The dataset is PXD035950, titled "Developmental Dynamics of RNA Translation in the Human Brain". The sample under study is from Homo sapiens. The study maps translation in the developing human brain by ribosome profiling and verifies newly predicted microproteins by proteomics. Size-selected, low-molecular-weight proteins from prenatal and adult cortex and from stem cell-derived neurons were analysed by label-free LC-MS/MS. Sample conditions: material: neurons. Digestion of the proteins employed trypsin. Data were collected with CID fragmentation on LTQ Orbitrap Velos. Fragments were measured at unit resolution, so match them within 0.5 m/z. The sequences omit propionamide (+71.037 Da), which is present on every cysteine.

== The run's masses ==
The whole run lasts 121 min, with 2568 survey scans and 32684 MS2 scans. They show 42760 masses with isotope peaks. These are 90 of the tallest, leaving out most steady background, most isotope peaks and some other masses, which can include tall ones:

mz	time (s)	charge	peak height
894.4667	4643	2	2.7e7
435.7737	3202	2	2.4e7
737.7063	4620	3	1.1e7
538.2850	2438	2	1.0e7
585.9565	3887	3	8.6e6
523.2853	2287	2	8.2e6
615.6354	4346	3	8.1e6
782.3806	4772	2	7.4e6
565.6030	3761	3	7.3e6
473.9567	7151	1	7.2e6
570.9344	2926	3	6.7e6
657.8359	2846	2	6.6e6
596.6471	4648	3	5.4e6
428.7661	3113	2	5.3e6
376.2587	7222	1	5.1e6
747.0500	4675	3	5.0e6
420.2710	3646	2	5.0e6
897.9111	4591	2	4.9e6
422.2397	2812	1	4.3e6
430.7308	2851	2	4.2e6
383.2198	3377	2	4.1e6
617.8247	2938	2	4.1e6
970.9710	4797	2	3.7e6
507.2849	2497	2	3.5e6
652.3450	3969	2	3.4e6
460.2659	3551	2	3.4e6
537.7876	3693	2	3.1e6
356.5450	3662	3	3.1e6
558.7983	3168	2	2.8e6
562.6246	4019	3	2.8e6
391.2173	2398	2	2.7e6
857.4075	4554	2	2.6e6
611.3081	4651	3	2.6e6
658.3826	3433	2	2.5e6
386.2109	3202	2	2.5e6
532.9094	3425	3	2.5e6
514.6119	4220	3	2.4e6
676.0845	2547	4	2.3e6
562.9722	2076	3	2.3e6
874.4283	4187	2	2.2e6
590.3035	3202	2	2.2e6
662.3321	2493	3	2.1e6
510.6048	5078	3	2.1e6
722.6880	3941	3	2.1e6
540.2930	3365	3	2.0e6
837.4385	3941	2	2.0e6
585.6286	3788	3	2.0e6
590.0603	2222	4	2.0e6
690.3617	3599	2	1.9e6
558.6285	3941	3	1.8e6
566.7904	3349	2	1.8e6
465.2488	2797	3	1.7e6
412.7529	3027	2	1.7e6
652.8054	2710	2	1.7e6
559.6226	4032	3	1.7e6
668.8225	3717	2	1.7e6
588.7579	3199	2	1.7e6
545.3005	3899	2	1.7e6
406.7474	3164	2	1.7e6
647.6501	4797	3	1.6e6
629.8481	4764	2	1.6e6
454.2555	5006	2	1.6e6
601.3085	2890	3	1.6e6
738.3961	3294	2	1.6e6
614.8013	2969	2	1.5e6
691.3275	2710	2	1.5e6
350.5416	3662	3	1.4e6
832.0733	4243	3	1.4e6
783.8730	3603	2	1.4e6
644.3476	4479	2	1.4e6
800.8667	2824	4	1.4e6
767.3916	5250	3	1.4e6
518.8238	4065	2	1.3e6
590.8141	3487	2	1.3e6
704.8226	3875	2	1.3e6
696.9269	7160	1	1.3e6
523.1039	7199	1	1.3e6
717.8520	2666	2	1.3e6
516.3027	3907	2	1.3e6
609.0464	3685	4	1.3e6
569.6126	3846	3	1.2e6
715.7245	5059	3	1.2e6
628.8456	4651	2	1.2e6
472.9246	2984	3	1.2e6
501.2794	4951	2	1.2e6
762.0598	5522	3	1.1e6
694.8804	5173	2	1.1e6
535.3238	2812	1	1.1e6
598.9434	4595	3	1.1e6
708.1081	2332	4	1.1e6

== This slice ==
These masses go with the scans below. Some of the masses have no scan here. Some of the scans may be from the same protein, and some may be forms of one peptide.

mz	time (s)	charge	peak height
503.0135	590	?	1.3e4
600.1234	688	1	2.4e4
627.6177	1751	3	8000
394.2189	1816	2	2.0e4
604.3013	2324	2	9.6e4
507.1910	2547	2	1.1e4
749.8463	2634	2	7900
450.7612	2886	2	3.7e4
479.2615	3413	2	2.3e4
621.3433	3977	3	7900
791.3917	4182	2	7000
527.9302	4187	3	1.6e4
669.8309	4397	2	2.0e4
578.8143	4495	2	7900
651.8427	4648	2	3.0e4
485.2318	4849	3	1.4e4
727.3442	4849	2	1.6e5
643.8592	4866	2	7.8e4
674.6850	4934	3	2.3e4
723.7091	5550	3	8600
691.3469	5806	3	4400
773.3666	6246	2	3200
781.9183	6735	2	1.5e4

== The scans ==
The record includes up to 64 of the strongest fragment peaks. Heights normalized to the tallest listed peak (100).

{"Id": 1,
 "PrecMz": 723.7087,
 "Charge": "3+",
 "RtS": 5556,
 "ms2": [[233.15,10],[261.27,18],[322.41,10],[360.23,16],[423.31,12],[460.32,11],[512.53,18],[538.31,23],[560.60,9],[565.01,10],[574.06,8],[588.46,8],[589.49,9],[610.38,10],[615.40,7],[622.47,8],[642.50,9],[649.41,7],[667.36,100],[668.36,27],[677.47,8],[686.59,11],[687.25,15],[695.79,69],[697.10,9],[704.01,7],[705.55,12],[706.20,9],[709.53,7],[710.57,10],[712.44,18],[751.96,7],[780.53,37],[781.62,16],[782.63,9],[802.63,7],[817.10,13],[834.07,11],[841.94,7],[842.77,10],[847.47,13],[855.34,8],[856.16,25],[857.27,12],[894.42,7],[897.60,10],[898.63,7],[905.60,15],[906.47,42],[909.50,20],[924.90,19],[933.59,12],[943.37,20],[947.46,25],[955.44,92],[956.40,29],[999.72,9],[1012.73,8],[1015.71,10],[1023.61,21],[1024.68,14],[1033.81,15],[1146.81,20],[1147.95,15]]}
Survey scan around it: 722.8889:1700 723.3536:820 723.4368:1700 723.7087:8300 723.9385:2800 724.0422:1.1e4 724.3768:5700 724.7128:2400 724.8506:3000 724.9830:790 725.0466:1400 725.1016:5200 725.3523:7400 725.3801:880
Assigned peaks:
| m/z | ion |
|---|---|
| 322.41 | y(2) |
| 423.31 | y(3) |
| 538.31 | y(4) |
| 667.36 | y(5) |
| 780.53 | y(6) |
| 909.50 | y(7) |
| 1023.61 | y(8) |
| 512.53 | y(8) 2+ |
| 856.16 | y(14) 2+ |
| 905.60 | y(15) 2+ |
| 955.44 | y(16) 2+ |
| 261.27 | b(2) |
| 360.23 | b(3) |
| 588.46 | b(5) |
| 1146.81 | b(10) |
| 574.06 | b(10) 2+ |
| 695.79 | b(12) 2+ |
| 751.96 | b(13) 2+ |
| 924.90 | b(16) 2+ |
| 649.41 | y(5)-H2O |
| 686.59 | b(12)-H2O 2+ |
| 668.36 | y(5) 13C |
| 781.62 | y(6) 13C |
| 1024.68 | y(8) 13C |
| 1147.95 | b(10) 13C |
Best match: FLVVEKDTTINEIEDTFR
Assignment confidence: confident, 99%

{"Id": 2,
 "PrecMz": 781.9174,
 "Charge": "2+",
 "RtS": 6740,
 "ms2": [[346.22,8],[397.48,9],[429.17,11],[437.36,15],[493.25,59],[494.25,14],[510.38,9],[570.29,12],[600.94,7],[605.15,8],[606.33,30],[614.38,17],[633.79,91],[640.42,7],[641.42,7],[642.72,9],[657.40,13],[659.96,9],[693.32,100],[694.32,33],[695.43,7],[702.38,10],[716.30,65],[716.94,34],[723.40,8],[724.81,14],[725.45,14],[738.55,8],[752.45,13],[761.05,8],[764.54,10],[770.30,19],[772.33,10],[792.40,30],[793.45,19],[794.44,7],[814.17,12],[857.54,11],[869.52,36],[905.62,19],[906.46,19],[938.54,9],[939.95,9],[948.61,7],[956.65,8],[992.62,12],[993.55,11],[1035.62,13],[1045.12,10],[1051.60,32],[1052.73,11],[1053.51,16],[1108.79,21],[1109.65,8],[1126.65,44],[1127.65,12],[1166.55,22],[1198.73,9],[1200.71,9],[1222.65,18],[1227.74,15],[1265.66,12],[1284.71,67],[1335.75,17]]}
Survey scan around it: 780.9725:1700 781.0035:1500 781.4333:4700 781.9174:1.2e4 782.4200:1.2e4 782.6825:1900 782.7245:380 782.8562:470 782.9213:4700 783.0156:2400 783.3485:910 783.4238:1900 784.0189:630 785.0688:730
Assigned peaks:
| m/z | ion |
|---|---|
| 437.36 | y(4) |
| 752.45 | y(7) |
| 1053.51 | y(10) |
| 1166.55 | y(11) |
| 1265.66 | y(12) |
| 510.38 | b(5) |
| 1126.65 | b(11) |
| 1227.74 | b(12) |
| 1284.71 | b(13) |
| 1127.65 | b(11) 13C |
Best match: LIAVIGDEDTVTGFL
Assignment confidence: confident, 99%

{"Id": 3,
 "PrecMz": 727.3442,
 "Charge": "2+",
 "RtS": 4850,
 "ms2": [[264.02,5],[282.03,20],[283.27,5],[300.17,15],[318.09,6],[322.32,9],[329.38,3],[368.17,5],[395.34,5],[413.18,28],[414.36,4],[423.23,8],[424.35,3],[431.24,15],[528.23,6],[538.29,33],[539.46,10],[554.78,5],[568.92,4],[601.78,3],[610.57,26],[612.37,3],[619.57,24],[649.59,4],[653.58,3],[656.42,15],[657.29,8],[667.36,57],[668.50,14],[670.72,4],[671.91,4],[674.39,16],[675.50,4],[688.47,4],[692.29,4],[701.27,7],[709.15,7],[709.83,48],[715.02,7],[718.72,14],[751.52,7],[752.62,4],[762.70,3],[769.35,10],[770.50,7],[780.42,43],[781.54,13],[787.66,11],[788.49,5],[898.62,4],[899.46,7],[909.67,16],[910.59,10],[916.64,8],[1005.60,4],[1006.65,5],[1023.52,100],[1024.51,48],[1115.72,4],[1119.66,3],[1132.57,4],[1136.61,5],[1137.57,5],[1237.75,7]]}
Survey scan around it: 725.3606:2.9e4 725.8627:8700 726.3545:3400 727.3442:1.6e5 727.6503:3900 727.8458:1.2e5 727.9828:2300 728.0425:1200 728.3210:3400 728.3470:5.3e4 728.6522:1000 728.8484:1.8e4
Compared with scan 1, this peptide measures about 715.43 Da lighter. Recurring here: that scan's y(2), y(3), y(4), y(5), y(6), y(7) and y(8). Moved by the same mass: that scan's b(10) to 431.24 (b(4) here).
Assigned peaks:
| m/z | ion |
|---|---|
| 322.32 | y(2) |
| 423.23 | y(3) |
| 538.29 | y(4) |
| 667.36 | y(5) |
| 780.42 | y(6) |
| 909.67 | y(7) |
| 1023.52 | y(8) |
| 1136.61 | y(9) |
| 568.92 | y(9) 2+ |
| 1237.75 | y(10) |
| 619.57 | y(10) 2+ |
| 318.09 | b(3) |
| 431.24 | b(4) |
| 674.39 | b(6) |
| 916.64 | b(8) |
| 1132.57 | b(10) |
| 1005.60 | y(8)-H2O |
| 1119.66 | y(9)-NH3 |
| 610.57 | y(10)-H2O 2+ |
| 300.17 | b(3)-H2O |
| 413.18 | b(4)-H2O |
| 528.23 | b(5)-NH3 |
| 656.42 | b(6)-H2O |
| 769.35 | b(7)-H2O |
| 899.46 | b(8)-NH3 |
| 718.72 | prec-H2O 2+ |
| 414.36 | b(4)-H2O 13C |
| 424.35 | y(3) 13C |
| 539.46 | y(4) 13C |
| 668.50 | y(5) 13C |
| 675.50 | b(6) 13C |
| 781.54 | y(6) 13C |
| 910.59 | y(7) 13C |
| 1024.51 | y(8) 13C |
Best match: DTTINEIEDTFR
Assignment confidence: confident, 99%

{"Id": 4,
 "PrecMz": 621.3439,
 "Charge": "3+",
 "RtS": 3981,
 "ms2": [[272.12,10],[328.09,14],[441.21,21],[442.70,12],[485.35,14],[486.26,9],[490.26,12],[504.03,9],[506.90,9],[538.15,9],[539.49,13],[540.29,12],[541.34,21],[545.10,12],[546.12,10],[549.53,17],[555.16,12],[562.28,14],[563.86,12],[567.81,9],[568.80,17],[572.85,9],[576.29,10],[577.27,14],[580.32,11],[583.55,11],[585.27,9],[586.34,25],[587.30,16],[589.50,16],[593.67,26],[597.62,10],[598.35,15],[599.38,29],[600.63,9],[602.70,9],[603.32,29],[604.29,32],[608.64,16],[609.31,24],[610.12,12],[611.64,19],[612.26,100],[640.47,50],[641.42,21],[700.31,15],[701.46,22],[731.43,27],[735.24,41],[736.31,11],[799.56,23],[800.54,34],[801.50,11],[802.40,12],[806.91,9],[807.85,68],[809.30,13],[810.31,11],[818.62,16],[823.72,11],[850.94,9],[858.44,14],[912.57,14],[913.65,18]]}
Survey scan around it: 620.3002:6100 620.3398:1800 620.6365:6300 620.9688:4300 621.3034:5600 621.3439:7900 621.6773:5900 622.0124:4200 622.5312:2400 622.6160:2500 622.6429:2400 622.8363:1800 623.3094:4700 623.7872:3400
Assigned peaks:
| m/z | ion |
|---|---|
| 640.47 | y(6) |
| 563.86 | y(11) 2+ |
| 562.28 | b(10) 2+ |
| 612.26 | b(11) 2+ |
| 858.44 | b(16) 2+ |
| 583.55 | y(5) or y(16) 3+ |
| 641.42 | y(6) 13C |
Best match: NKHNELTGDNVGPLILK
Assignment confidence: probable, 90%

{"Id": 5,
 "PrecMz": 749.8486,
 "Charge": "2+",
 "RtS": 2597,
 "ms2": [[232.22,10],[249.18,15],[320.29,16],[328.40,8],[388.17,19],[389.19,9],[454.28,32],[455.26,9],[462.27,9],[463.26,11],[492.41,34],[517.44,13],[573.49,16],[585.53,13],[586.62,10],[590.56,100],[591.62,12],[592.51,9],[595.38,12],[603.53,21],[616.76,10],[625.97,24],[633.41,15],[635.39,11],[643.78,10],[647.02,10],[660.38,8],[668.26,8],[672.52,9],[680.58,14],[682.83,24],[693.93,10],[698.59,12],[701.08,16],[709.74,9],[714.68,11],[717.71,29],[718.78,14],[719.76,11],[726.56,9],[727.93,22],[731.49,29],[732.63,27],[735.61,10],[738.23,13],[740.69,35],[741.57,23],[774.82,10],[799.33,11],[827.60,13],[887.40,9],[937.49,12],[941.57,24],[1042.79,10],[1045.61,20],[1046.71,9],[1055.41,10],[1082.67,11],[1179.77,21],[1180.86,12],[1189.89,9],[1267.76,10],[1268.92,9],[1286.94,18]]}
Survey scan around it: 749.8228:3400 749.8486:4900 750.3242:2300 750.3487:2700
Assigned peaks:
| m/z | ion |
|---|---|
| 232.22 | y(2) |
| 517.44 | y(5) |
| 680.58 | y(6) |
| 827.60 | y(7) |
| 941.57 | y(8) |
| 1042.79 | y(9) |
| 328.40 | b(3) |
| 672.52 | b(6) |
| 1267.76 | b(11) |
| 740.69 | prec-H2O 2+ |
| 1268.92 | b(11) 13C |
Best match: LVDETNM[+15.9949]YEGVGR
Assignment confidence: confident, 99%

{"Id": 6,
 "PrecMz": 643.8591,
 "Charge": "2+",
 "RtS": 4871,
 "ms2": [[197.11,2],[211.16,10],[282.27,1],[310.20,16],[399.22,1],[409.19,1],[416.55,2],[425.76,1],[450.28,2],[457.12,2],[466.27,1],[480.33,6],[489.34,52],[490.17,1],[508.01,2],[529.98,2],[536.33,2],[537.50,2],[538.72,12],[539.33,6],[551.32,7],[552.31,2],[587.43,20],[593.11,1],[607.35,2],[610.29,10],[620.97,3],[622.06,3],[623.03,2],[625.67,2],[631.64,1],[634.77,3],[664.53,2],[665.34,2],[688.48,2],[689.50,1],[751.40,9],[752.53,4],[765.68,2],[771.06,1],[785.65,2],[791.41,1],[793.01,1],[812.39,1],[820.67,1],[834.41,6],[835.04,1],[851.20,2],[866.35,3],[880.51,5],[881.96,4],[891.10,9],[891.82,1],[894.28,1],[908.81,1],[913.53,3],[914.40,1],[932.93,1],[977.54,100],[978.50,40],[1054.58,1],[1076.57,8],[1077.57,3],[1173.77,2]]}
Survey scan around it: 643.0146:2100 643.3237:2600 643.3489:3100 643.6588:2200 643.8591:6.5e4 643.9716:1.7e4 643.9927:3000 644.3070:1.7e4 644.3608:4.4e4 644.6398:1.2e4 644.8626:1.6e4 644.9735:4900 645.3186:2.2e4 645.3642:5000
Assigned peaks:
| m/z | ion |
|---|---|
| 450.28 | y(4) |
| 551.32 | y(5) |
| 751.40 | y(7) |
| 880.51 | y(8) |
| 977.54 | y(9) |
| 489.34 | y(9) 2+ |
| 1076.57 | y(10) |
| 538.72 | y(10) 2+ |
| 1173.77 | y(11) |
| 587.43 | y(11) 2+ |
| 211.16 | b(2) |
| 310.20 | b(3) |
| 480.33 | y(9)-H2O 2+ |
| 529.98 | y(10)-H2O 2+ |
| 552.31 | y(5) 13C |
| 752.53 | y(7) 13C |
| 978.50 | y(9) 13C |
| 1077.57 | y(10) 13C |
Best match: LPVPESITGFAR
Assignment confidence: confident, 99%

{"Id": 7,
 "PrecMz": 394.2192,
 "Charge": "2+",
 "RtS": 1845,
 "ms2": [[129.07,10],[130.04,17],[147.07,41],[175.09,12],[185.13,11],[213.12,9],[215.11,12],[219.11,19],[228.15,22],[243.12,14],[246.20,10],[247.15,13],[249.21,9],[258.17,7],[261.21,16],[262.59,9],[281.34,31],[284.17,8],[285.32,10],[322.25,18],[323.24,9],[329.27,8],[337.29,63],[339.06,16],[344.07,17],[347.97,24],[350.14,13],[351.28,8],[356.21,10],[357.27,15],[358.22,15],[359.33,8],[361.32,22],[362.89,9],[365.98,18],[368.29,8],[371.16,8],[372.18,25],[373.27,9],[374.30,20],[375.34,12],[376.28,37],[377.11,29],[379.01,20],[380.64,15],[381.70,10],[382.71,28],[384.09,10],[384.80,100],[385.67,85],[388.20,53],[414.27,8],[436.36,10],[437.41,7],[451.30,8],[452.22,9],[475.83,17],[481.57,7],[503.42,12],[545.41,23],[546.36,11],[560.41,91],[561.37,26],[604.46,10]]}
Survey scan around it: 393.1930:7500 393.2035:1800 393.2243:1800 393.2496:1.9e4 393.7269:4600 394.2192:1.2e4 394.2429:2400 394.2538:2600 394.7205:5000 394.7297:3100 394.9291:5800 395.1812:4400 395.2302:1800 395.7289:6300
Assigned peaks:
| m/z | ion |
|---|---|
| 147.07 | y(1) |
| 261.21 | y(2) |
| 374.30 | y(3) |
| 503.42 | y(4) |
| 560.41 | y(5) |
| 337.29 | y(6) 2+ |
| 228.15 | b(3) |
| 414.27 | b(5) |
| 384.80 | prec-H2O 2+ |
| 561.37 | y(5) 13C |
Best match: GGIGELNK
Assignment confidence: confident, 99%

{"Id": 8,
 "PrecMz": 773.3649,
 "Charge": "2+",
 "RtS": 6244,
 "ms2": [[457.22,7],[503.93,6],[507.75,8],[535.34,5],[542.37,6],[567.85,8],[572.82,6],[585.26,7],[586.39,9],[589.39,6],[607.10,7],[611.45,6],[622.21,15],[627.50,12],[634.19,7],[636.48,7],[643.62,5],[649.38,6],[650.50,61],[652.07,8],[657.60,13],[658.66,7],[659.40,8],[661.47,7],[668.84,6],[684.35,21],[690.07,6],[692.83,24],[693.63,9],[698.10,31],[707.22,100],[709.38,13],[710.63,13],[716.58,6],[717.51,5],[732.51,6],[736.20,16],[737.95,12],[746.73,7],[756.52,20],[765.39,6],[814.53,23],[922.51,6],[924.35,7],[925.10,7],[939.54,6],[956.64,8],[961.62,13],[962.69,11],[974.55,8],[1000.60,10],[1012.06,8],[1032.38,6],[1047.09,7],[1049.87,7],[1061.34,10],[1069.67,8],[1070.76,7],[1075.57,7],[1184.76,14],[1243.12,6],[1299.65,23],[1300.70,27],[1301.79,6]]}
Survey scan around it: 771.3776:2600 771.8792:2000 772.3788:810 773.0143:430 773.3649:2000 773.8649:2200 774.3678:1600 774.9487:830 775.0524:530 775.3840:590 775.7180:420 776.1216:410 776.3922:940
Assigned peaks:
| m/z | ion |
|---|---|
| 814.53 | y(7) |
| 961.62 | y(8) |
| 737.95 | y(12) 2+ |
| 585.26 | b(5) |
| 732.51 | b(6) |
| 956.64 | b(8) |
| 1069.67 | b(9) |
| 1184.76 | b(10) |
| 1299.65 | b(11) |
| 650.50 | b(11) 2+ |
| 707.22 | b(12) 2+ |
| 709.38 | y(6)-H2O |
| 698.10 | b(12)-H2O 2+ |
Best match: AVDWIFSHIDDLD
Assignment confidence: confident, 99%

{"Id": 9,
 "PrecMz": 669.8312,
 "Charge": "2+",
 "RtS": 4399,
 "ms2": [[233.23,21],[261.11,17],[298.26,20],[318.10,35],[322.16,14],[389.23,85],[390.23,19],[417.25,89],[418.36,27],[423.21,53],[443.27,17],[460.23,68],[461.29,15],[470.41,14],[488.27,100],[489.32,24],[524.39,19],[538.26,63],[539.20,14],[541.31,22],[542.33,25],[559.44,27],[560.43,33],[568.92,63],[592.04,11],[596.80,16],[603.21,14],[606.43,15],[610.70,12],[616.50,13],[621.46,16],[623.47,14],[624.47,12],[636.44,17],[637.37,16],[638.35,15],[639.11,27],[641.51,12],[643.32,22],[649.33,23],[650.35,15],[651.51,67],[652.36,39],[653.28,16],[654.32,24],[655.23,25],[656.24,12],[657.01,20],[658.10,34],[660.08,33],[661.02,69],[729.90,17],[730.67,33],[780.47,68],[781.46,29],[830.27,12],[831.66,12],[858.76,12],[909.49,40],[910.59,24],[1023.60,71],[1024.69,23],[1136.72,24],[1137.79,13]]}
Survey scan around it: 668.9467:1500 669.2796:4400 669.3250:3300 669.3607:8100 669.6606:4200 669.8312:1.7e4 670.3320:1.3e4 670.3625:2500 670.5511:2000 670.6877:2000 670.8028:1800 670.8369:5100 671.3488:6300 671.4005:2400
Against scan 3, this peptide measures about 115.03 Da lighter. The peaks in common include that scan's y(2), y(3), y(4), y(6), y(7), y(8), y(9) and y(9) 2+. Shifted by that mass: scan 3's b(6) to 559.44 (b(5) here).
Assigned peaks:
| m/z | ion |
|---|---|
| 322.16 | y(2) |
| 423.21 | y(3) |
| 538.26 | y(4) |
| 780.47 | y(6) |
| 909.49 | y(7) |
| 1023.60 | y(8) |
| 1136.72 | y(9) |
| 568.92 | y(9) 2+ |
| 559.44 | b(5) |
| 649.33 | y(5)-H2O |
| 298.26 | b(3)-H2O |
| 541.31 | b(5)-H2O |
| 542.33 | b(5)-NH3 |
| 654.32 | b(6)-H2O |
| 661.02 | prec-H2O 2+ |
| 539.20 | y(4) 13C |
| 781.46 | y(6) 13C |
| 910.59 | y(7) 13C |
| 1024.69 | y(8) 13C |
| 1137.79 | y(9) 13C |
Best match: TTINEIEDTFR
Assignment confidence: confident, 99%

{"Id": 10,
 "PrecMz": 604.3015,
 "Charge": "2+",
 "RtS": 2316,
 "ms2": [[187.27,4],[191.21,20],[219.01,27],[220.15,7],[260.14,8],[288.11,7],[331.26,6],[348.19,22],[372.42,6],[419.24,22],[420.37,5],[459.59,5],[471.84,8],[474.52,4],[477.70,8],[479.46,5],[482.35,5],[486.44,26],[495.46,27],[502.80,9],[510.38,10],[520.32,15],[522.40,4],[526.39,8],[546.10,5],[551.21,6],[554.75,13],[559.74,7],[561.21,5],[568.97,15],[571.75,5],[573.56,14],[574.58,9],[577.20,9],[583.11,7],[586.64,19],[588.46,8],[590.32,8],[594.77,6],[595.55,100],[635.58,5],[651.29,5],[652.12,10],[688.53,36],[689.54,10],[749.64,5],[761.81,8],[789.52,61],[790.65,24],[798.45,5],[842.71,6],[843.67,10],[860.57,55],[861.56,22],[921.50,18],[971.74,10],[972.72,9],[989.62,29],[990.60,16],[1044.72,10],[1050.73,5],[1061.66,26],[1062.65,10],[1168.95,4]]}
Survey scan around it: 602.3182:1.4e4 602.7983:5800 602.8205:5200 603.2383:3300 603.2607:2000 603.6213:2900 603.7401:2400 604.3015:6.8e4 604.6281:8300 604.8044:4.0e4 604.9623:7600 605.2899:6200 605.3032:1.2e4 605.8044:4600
Assigned peaks:
| m/z | ion |
|---|---|
| 260.14 | y(2) |
| 331.26 | y(3) |
| 459.59 | y(4) |
| 573.56 | y(5) |
| 688.53 | y(6) |
| 789.52 | y(7) |
| 860.57 | y(8) |
| 989.62 | y(9) |
| 495.46 | y(9) 2+ |
| 568.97 | y(10) 2+ |
| 219.01 | b(2) |
| 348.19 | b(3) |
| 419.24 | b(4) |
| 520.32 | b(5) |
| 635.58 | b(6) |
| 749.64 | b(7) |
| 1061.66 | b(10) |
| 842.71 | y(8)-H2O |
| 191.21 | a(2) |
| 595.55 | prec-H2O 2+ |
| 420.37 | b(4) 13C |
| 689.54 | y(6) 13C |
| 790.65 | y(7) 13C |
| 861.56 | y(8) 13C |
| 990.60 | y(9) 13C |
| 1062.65 | b(10) 13C |
Best match: AFEATDNQAIK
Assignment confidence: confident, 99%

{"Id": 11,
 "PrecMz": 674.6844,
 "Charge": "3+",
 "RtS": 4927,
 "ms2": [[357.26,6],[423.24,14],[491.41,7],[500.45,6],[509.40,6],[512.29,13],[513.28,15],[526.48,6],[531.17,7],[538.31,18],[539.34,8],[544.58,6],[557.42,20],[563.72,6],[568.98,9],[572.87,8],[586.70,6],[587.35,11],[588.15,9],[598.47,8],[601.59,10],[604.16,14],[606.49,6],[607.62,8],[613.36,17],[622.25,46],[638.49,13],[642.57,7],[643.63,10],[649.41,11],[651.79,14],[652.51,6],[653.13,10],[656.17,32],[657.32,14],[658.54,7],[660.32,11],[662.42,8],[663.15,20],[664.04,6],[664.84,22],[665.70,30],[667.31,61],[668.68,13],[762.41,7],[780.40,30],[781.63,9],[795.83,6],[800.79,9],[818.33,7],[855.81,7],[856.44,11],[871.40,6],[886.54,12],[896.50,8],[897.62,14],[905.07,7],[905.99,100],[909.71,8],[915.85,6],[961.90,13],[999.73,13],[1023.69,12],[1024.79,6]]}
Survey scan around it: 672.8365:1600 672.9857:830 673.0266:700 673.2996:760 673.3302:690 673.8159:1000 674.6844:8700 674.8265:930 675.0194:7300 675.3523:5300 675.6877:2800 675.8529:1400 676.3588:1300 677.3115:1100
Against scan 1, the neutral mass is about 147.07 Da lighter. Shared peaks include scan 1's y(3), y(4), y(5), y(6) and y(8) 2+. Shifted by that mass, divided by the ion's charge: scan 1's b(10) to 999.73 (b(9) here), b(10) 2+ to 500.45 (b(9) 2+ here), b(12) 2+ to 622.25 (b(11) 2+ here).
Assigned peaks:
| m/z | ion |
|---|---|
| 423.24 | y(3) |
| 538.31 | y(4) |
| 667.31 | y(5) |
| 780.40 | y(6) |
| 512.29 | y(8) 2+ |
| 568.98 | y(9) 2+ |
| 604.16 | y(15) 3+ |
| 886.54 | b(8) |
| 999.73 | b(9) |
| 500.45 | b(9) 2+ |
| 557.42 | b(10) 2+ |
| 622.25 | b(11) 2+ |
| 800.79 | b(14) 2+ |
| 762.41 | y(6)-H2O |
| 896.50 | y(15)-H2O 2+ |
| 668.68 | prec-H2O 3+ |
| 539.34 | y(4) 13C |
Best match: LVVEKDTTINEIEDTFR
Assignment confidence: confident, 99%

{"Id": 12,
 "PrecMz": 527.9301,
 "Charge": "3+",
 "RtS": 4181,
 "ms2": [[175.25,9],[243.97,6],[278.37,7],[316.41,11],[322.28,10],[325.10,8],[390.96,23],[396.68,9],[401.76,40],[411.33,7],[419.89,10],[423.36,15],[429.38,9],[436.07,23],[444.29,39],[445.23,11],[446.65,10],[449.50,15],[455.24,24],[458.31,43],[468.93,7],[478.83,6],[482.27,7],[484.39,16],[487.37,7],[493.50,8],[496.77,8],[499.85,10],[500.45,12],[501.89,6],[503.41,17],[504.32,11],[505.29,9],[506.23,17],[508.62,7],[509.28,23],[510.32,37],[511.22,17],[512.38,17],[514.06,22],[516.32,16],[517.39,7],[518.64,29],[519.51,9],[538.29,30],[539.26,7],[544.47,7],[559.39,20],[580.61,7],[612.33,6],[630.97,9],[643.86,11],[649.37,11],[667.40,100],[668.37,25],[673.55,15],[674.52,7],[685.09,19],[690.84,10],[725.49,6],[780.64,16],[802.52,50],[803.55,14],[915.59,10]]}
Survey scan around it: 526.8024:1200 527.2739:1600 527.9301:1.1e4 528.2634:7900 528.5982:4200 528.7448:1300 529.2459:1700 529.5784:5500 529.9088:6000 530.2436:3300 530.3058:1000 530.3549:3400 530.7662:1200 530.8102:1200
Compared with scan 3, this peptide measures about 128.09 Da heavier. Shared peaks include scan 3's y(2), y(3), y(4), y(5) and y(6). Moved by the same mass: that scan's b(4) to 559.39 (b(5) here), b(6) to 802.52 (b(7) here).
Assigned peaks:
| m/z | ion |
|---|---|
| 175.25 | y(1) |
| 322.28 | y(2) |
| 423.36 | y(3) |
| 538.29 | y(4) |
| 667.40 | y(5) |
| 780.64 | y(6) |
| 390.96 | y(6) 2+ |
| 455.24 | y(7) 2+ |
| 512.38 | y(8) 2+ |
| 559.39 | b(5) |
| 673.55 | b(6) |
| 802.52 | b(7) |
| 401.76 | b(7) 2+ |
| 915.59 | b(8) |
| 458.31 | b(8) 2+ |
| 580.61 | b(10) 2+ |
| 630.97 | b(11) 2+ |
| 649.37 | y(5)-H2O |
| 429.38 | b(4)-NH3 |
| 449.50 | b(8)-H2O 2+ |
| 514.06 | b(9)-H2O 2+ |
| 539.26 | y(4) 13C |
| 668.37 | y(5) 13C |
| 674.52 | b(6) 13C |
| 803.55 | b(7) 13C |
Best match: KDTTINEIEDTFR
Assignment confidence: confident, 99%

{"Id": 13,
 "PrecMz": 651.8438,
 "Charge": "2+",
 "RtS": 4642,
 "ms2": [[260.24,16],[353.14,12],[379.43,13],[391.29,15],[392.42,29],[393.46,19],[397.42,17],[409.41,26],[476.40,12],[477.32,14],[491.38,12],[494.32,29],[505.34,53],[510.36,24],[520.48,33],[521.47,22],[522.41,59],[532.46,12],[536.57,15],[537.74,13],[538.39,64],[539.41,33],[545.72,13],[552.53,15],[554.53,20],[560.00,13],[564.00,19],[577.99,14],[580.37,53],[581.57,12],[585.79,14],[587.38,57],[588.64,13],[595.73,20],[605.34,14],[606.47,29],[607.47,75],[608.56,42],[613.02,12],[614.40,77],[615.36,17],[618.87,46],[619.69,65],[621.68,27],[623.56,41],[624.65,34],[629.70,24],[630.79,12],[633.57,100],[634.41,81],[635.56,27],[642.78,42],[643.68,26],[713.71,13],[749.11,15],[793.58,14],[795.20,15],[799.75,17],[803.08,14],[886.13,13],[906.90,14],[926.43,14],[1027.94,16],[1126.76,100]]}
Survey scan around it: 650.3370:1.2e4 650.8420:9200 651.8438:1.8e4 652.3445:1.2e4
Assigned peaks:
| m/z | ion |
|---|---|
| 397.42 | b(4) |
| 510.36 | b(5) |
| 926.43 | b(9) |
| 1126.76 | b(11) |
| 793.58 | b(8)-H2O or y(8) |
| 642.78 | prec-H2O 2+ |
Best match: LIAVIGDEDTVTG
Assignment confidence: likely, 70%

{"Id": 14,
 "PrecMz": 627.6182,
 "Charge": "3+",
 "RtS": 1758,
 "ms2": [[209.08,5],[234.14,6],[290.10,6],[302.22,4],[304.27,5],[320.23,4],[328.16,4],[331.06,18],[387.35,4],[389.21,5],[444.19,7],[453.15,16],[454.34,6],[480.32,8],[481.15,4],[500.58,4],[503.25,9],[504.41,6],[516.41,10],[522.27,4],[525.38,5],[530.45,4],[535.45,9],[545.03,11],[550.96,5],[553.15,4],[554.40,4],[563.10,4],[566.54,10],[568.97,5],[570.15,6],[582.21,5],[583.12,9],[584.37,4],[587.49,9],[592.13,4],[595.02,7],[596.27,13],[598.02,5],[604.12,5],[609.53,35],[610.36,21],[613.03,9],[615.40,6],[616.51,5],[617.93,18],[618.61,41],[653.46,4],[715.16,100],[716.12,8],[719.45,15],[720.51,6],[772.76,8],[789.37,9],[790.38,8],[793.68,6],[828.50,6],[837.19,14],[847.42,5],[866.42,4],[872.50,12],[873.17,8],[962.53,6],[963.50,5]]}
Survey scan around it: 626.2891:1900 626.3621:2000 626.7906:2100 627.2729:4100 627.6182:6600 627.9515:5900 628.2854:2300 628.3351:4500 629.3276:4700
Assigned peaks:
| m/z | ion |
|---|---|
| 304.27 | y(2) |
| 480.32 | y(7) 2+ |
| 545.03 | y(8) 2+ |
| 715.16 | y(11) 2+ |
| 837.19 | y(13) 2+ |
| 872.50 | y(14) 2+ |
| 209.08 | b(2) |
| 453.15 | b(4) |
| 789.37 | b(13) 2+ |
| 320.23 | b(3)-H2O |
| 454.34 | b(4) 13C |
Best match: HAEDPQDEQERIEER
Assignment confidence: confident, 99%

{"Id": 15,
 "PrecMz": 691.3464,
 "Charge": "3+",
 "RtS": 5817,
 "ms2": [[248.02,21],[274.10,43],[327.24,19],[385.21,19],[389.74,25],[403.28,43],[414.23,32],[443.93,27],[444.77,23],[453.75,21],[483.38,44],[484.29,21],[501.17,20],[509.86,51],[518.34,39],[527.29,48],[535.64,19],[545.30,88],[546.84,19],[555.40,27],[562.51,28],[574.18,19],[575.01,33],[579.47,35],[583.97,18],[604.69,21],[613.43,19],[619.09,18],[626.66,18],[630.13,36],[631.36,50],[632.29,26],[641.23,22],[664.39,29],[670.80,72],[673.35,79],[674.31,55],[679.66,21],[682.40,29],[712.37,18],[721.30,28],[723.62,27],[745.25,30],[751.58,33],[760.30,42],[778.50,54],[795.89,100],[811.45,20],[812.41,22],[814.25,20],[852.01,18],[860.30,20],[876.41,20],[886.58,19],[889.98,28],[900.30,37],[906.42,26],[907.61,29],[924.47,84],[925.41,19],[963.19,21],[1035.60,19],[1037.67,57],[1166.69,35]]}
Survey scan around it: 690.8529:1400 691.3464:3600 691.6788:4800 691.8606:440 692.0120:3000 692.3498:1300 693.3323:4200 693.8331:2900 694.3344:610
Assigned peaks:
| m/z | ion |
|---|---|
| 274.10 | y(2) |
| 403.28 | y(3) |
| 631.36 | y(5) |
| 778.50 | y(6) |
| 389.74 | y(6) 2+ |
| 906.42 | y(7) |
| 1035.60 | y(8) |
| 518.34 | y(8) 2+ |
| 575.01 | y(9) 2+ |
| 760.30 | y(12) 2+ |
| 795.89 | y(13) 2+ |
| 860.30 | y(14) 2+ |
| 483.38 | b(4) |
| 682.40 | b(6) |
| 811.45 | b(7) |
| 1037.67 | b(9) |
| 1166.69 | b(10) |
| 583.97 | b(10) 2+ |
| 721.30 | b(12) 2+ |
| 900.30 | b(15) 2+ |
| 613.43 | y(5)-H2O |
| 664.39 | b(6)-H2O |
| 712.37 | b(12)-H2O 2+ |
| 453.75 | y(7) 2+ or b(8)-H2O 2+ |
| 924.47 | b(8) or y(15) 2+ |
| 632.29 | y(5) 13C |
Best match: [-17.0265]-QLEEAKELLEQM[+15.9949]DLEVR
Assignment confidence: confident, 99%

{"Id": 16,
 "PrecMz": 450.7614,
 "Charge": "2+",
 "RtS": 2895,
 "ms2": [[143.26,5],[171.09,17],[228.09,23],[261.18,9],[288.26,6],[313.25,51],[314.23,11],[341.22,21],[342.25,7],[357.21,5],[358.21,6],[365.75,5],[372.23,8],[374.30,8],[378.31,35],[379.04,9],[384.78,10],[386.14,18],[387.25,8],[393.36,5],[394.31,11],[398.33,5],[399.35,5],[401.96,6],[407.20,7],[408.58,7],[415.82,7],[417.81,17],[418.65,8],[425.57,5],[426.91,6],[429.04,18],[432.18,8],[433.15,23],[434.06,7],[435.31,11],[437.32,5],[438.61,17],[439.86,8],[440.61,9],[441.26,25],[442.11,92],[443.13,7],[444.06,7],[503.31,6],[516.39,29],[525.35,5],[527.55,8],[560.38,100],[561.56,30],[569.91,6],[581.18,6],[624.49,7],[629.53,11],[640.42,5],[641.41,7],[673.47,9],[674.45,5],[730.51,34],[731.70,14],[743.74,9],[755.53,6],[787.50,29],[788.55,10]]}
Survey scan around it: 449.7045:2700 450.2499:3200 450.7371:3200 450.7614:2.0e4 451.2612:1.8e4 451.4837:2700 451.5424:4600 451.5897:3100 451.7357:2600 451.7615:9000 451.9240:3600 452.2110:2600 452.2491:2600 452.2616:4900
Compared with scan 7, the neutral mass is about 113.08 Da heavier. The peaks in common include scan 7's y(2), y(3), y(4) and y(5). Shifted by that mass, divided by the ion's charge: scan 7's b(3) to 341.22 (b(4) here), y(6) 2+ to 394.31 (y(8) 2+ here).
Assigned peaks:
| m/z | ion |
|---|---|
| 261.18 | y(2) |
| 374.30 | y(3) |
| 503.31 | y(4) |
| 560.38 | y(5) |
| 673.47 | y(6) |
| 730.51 | y(7) |
| 365.75 | y(7) 2+ |
| 787.50 | y(8) |
| 394.31 | y(8) 2+ |
| 171.09 | b(2) |
| 228.09 | b(3) |
| 341.22 | b(4) |
| 398.33 | b(5) |
| 640.42 | b(7) |
| 313.25 | a(4) |
| 442.11 | prec-H2O 2+ |
| 561.56 | y(5) 13C |
| 674.45 | y(6) 13C |
| 731.70 | y(7) 13C |
| 788.55 | y(8) 13C |
Best match: LGGIGELNK
Assignment confidence: confident, 99%

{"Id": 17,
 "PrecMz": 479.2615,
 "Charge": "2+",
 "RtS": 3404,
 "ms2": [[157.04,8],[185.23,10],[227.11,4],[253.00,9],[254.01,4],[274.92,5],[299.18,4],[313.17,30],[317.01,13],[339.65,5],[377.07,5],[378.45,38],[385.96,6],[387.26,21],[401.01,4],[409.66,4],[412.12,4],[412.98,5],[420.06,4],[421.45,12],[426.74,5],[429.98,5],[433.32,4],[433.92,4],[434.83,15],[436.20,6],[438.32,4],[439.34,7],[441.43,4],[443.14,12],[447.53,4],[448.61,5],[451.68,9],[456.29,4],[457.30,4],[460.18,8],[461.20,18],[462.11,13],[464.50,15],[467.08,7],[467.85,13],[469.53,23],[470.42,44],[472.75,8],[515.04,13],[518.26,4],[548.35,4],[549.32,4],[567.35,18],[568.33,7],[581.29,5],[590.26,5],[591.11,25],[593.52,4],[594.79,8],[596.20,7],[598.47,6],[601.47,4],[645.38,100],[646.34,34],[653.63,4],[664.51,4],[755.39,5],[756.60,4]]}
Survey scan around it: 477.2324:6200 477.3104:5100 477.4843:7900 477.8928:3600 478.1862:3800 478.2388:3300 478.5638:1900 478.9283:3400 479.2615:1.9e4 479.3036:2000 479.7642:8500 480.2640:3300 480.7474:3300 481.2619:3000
Assigned peaks:
| m/z | ion |
|---|---|
| 548.35 | y(4) |
| 645.38 | y(5) |
| 387.26 | y(6) 2+ |
| 185.23 | b(2) |
| 313.17 | b(3) |
| 433.32 | y(3)-H2O |
| 378.45 | y(6)-H2O 2+ |
| 434.83 | y(7)-H2O 2+ |
| 470.42 | prec-H2O 2+ |
| 646.34 | y(5) 13C |
Best match: ALQPPEFR
Assignment confidence: probable, 90%

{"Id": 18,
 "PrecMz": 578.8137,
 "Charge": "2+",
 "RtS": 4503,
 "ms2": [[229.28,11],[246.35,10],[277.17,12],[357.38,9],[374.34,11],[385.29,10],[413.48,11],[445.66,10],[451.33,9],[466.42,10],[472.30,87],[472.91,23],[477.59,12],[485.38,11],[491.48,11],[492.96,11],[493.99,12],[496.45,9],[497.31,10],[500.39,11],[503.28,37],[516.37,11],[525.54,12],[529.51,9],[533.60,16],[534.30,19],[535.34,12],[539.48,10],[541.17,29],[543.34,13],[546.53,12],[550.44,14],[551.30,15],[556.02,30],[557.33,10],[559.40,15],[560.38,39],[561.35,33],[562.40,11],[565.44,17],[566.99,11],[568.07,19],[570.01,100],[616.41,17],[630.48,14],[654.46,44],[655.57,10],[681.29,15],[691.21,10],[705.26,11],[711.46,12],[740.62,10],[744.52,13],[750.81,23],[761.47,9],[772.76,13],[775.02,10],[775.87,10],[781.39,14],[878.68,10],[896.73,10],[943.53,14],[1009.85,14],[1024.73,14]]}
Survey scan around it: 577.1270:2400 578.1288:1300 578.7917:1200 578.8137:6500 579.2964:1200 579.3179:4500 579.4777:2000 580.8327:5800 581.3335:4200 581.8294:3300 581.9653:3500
Assigned peaks:
| m/z | ion |
|---|---|
| 246.35 | y(2) |
| 374.34 | y(3) |
| 503.28 | y(4) |
| 616.41 | y(5) |
| 744.52 | y(6) |
| 654.46 | b(6) |
| 1024.73 | b(9) |
| 385.29 | a(4) |
| 570.01 | prec-H2O 2+ |
| 655.57 | b(6) 13C |
Best match: LADIQIEQLN
Assignment confidence: confident, 99%

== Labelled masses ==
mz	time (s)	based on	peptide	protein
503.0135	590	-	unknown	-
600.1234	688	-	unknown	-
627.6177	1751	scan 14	HAEDPQDEQERIEER	ANK2
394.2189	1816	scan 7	GGIGELNK	ATP6V1F
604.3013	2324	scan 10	AFEATDNQAIK	MTPN
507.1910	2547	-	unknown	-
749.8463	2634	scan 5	LVDETNM[+15.9949]YEGVGR	PFDN1
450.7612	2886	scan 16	LGGIGELNK	ATP6V1F
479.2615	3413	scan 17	ALQPPEFR	VMA21
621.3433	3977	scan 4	NKHNELTGDNVGPLILK	CISD2
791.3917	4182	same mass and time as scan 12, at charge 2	KDTTINEIEDTFR	ATP6V1F
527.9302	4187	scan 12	KDTTINEIEDTFR	ATP6V1F
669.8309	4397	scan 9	TTINEIEDTFR	ATP6V1F
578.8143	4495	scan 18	LADIQIEQLN	PFDN1
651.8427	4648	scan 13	LIAVIGDEDTVTG (uncertain)	ATP6V1F, if the peptide is right
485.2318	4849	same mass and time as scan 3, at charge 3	DTTINEIEDTFR	ATP6V1F
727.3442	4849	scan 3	DTTINEIEDTFR	ATP6V1F
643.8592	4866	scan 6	LPVPESITGFAR	CISD2
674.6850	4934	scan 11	LVVEKDTTINEIEDTFR	ATP6V1F
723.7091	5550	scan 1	FLVVEKDTTINEIEDTFR	ATP6V1F
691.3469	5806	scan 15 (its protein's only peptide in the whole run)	[-17.0265]-QLEEAKELLEQM[+15.9949]DLEVR	VTI1A (rests on one peptide)
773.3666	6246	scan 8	AVDWIFSHIDDLD	USP5
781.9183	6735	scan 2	LIAVIGDEDTVTGFL	ATP6V1F

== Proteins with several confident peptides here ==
- Scans 1, 2, 3, 7, 9, 11, 12 and 16: 8 peptides of V-type proton ATPase subunit F (ATP6V1F, Q16864). These scans cover residues 7-30 and 36-53 of its 119 residues. Scan 13 may belong here too.
- Scans 4 and 6: 2 peptides of CDGSH iron-sulfur domain-containing protein 2 (CISD2, Q8N5K1). These scans cover residues 21-32 and 115-131 of its 135 residues.
- Scans 5 and 18: 2 peptides of Prefoldin subunit 1 (PFDN1, O60925). These scans cover residues 29-38 and 54-66 of its 122 residues.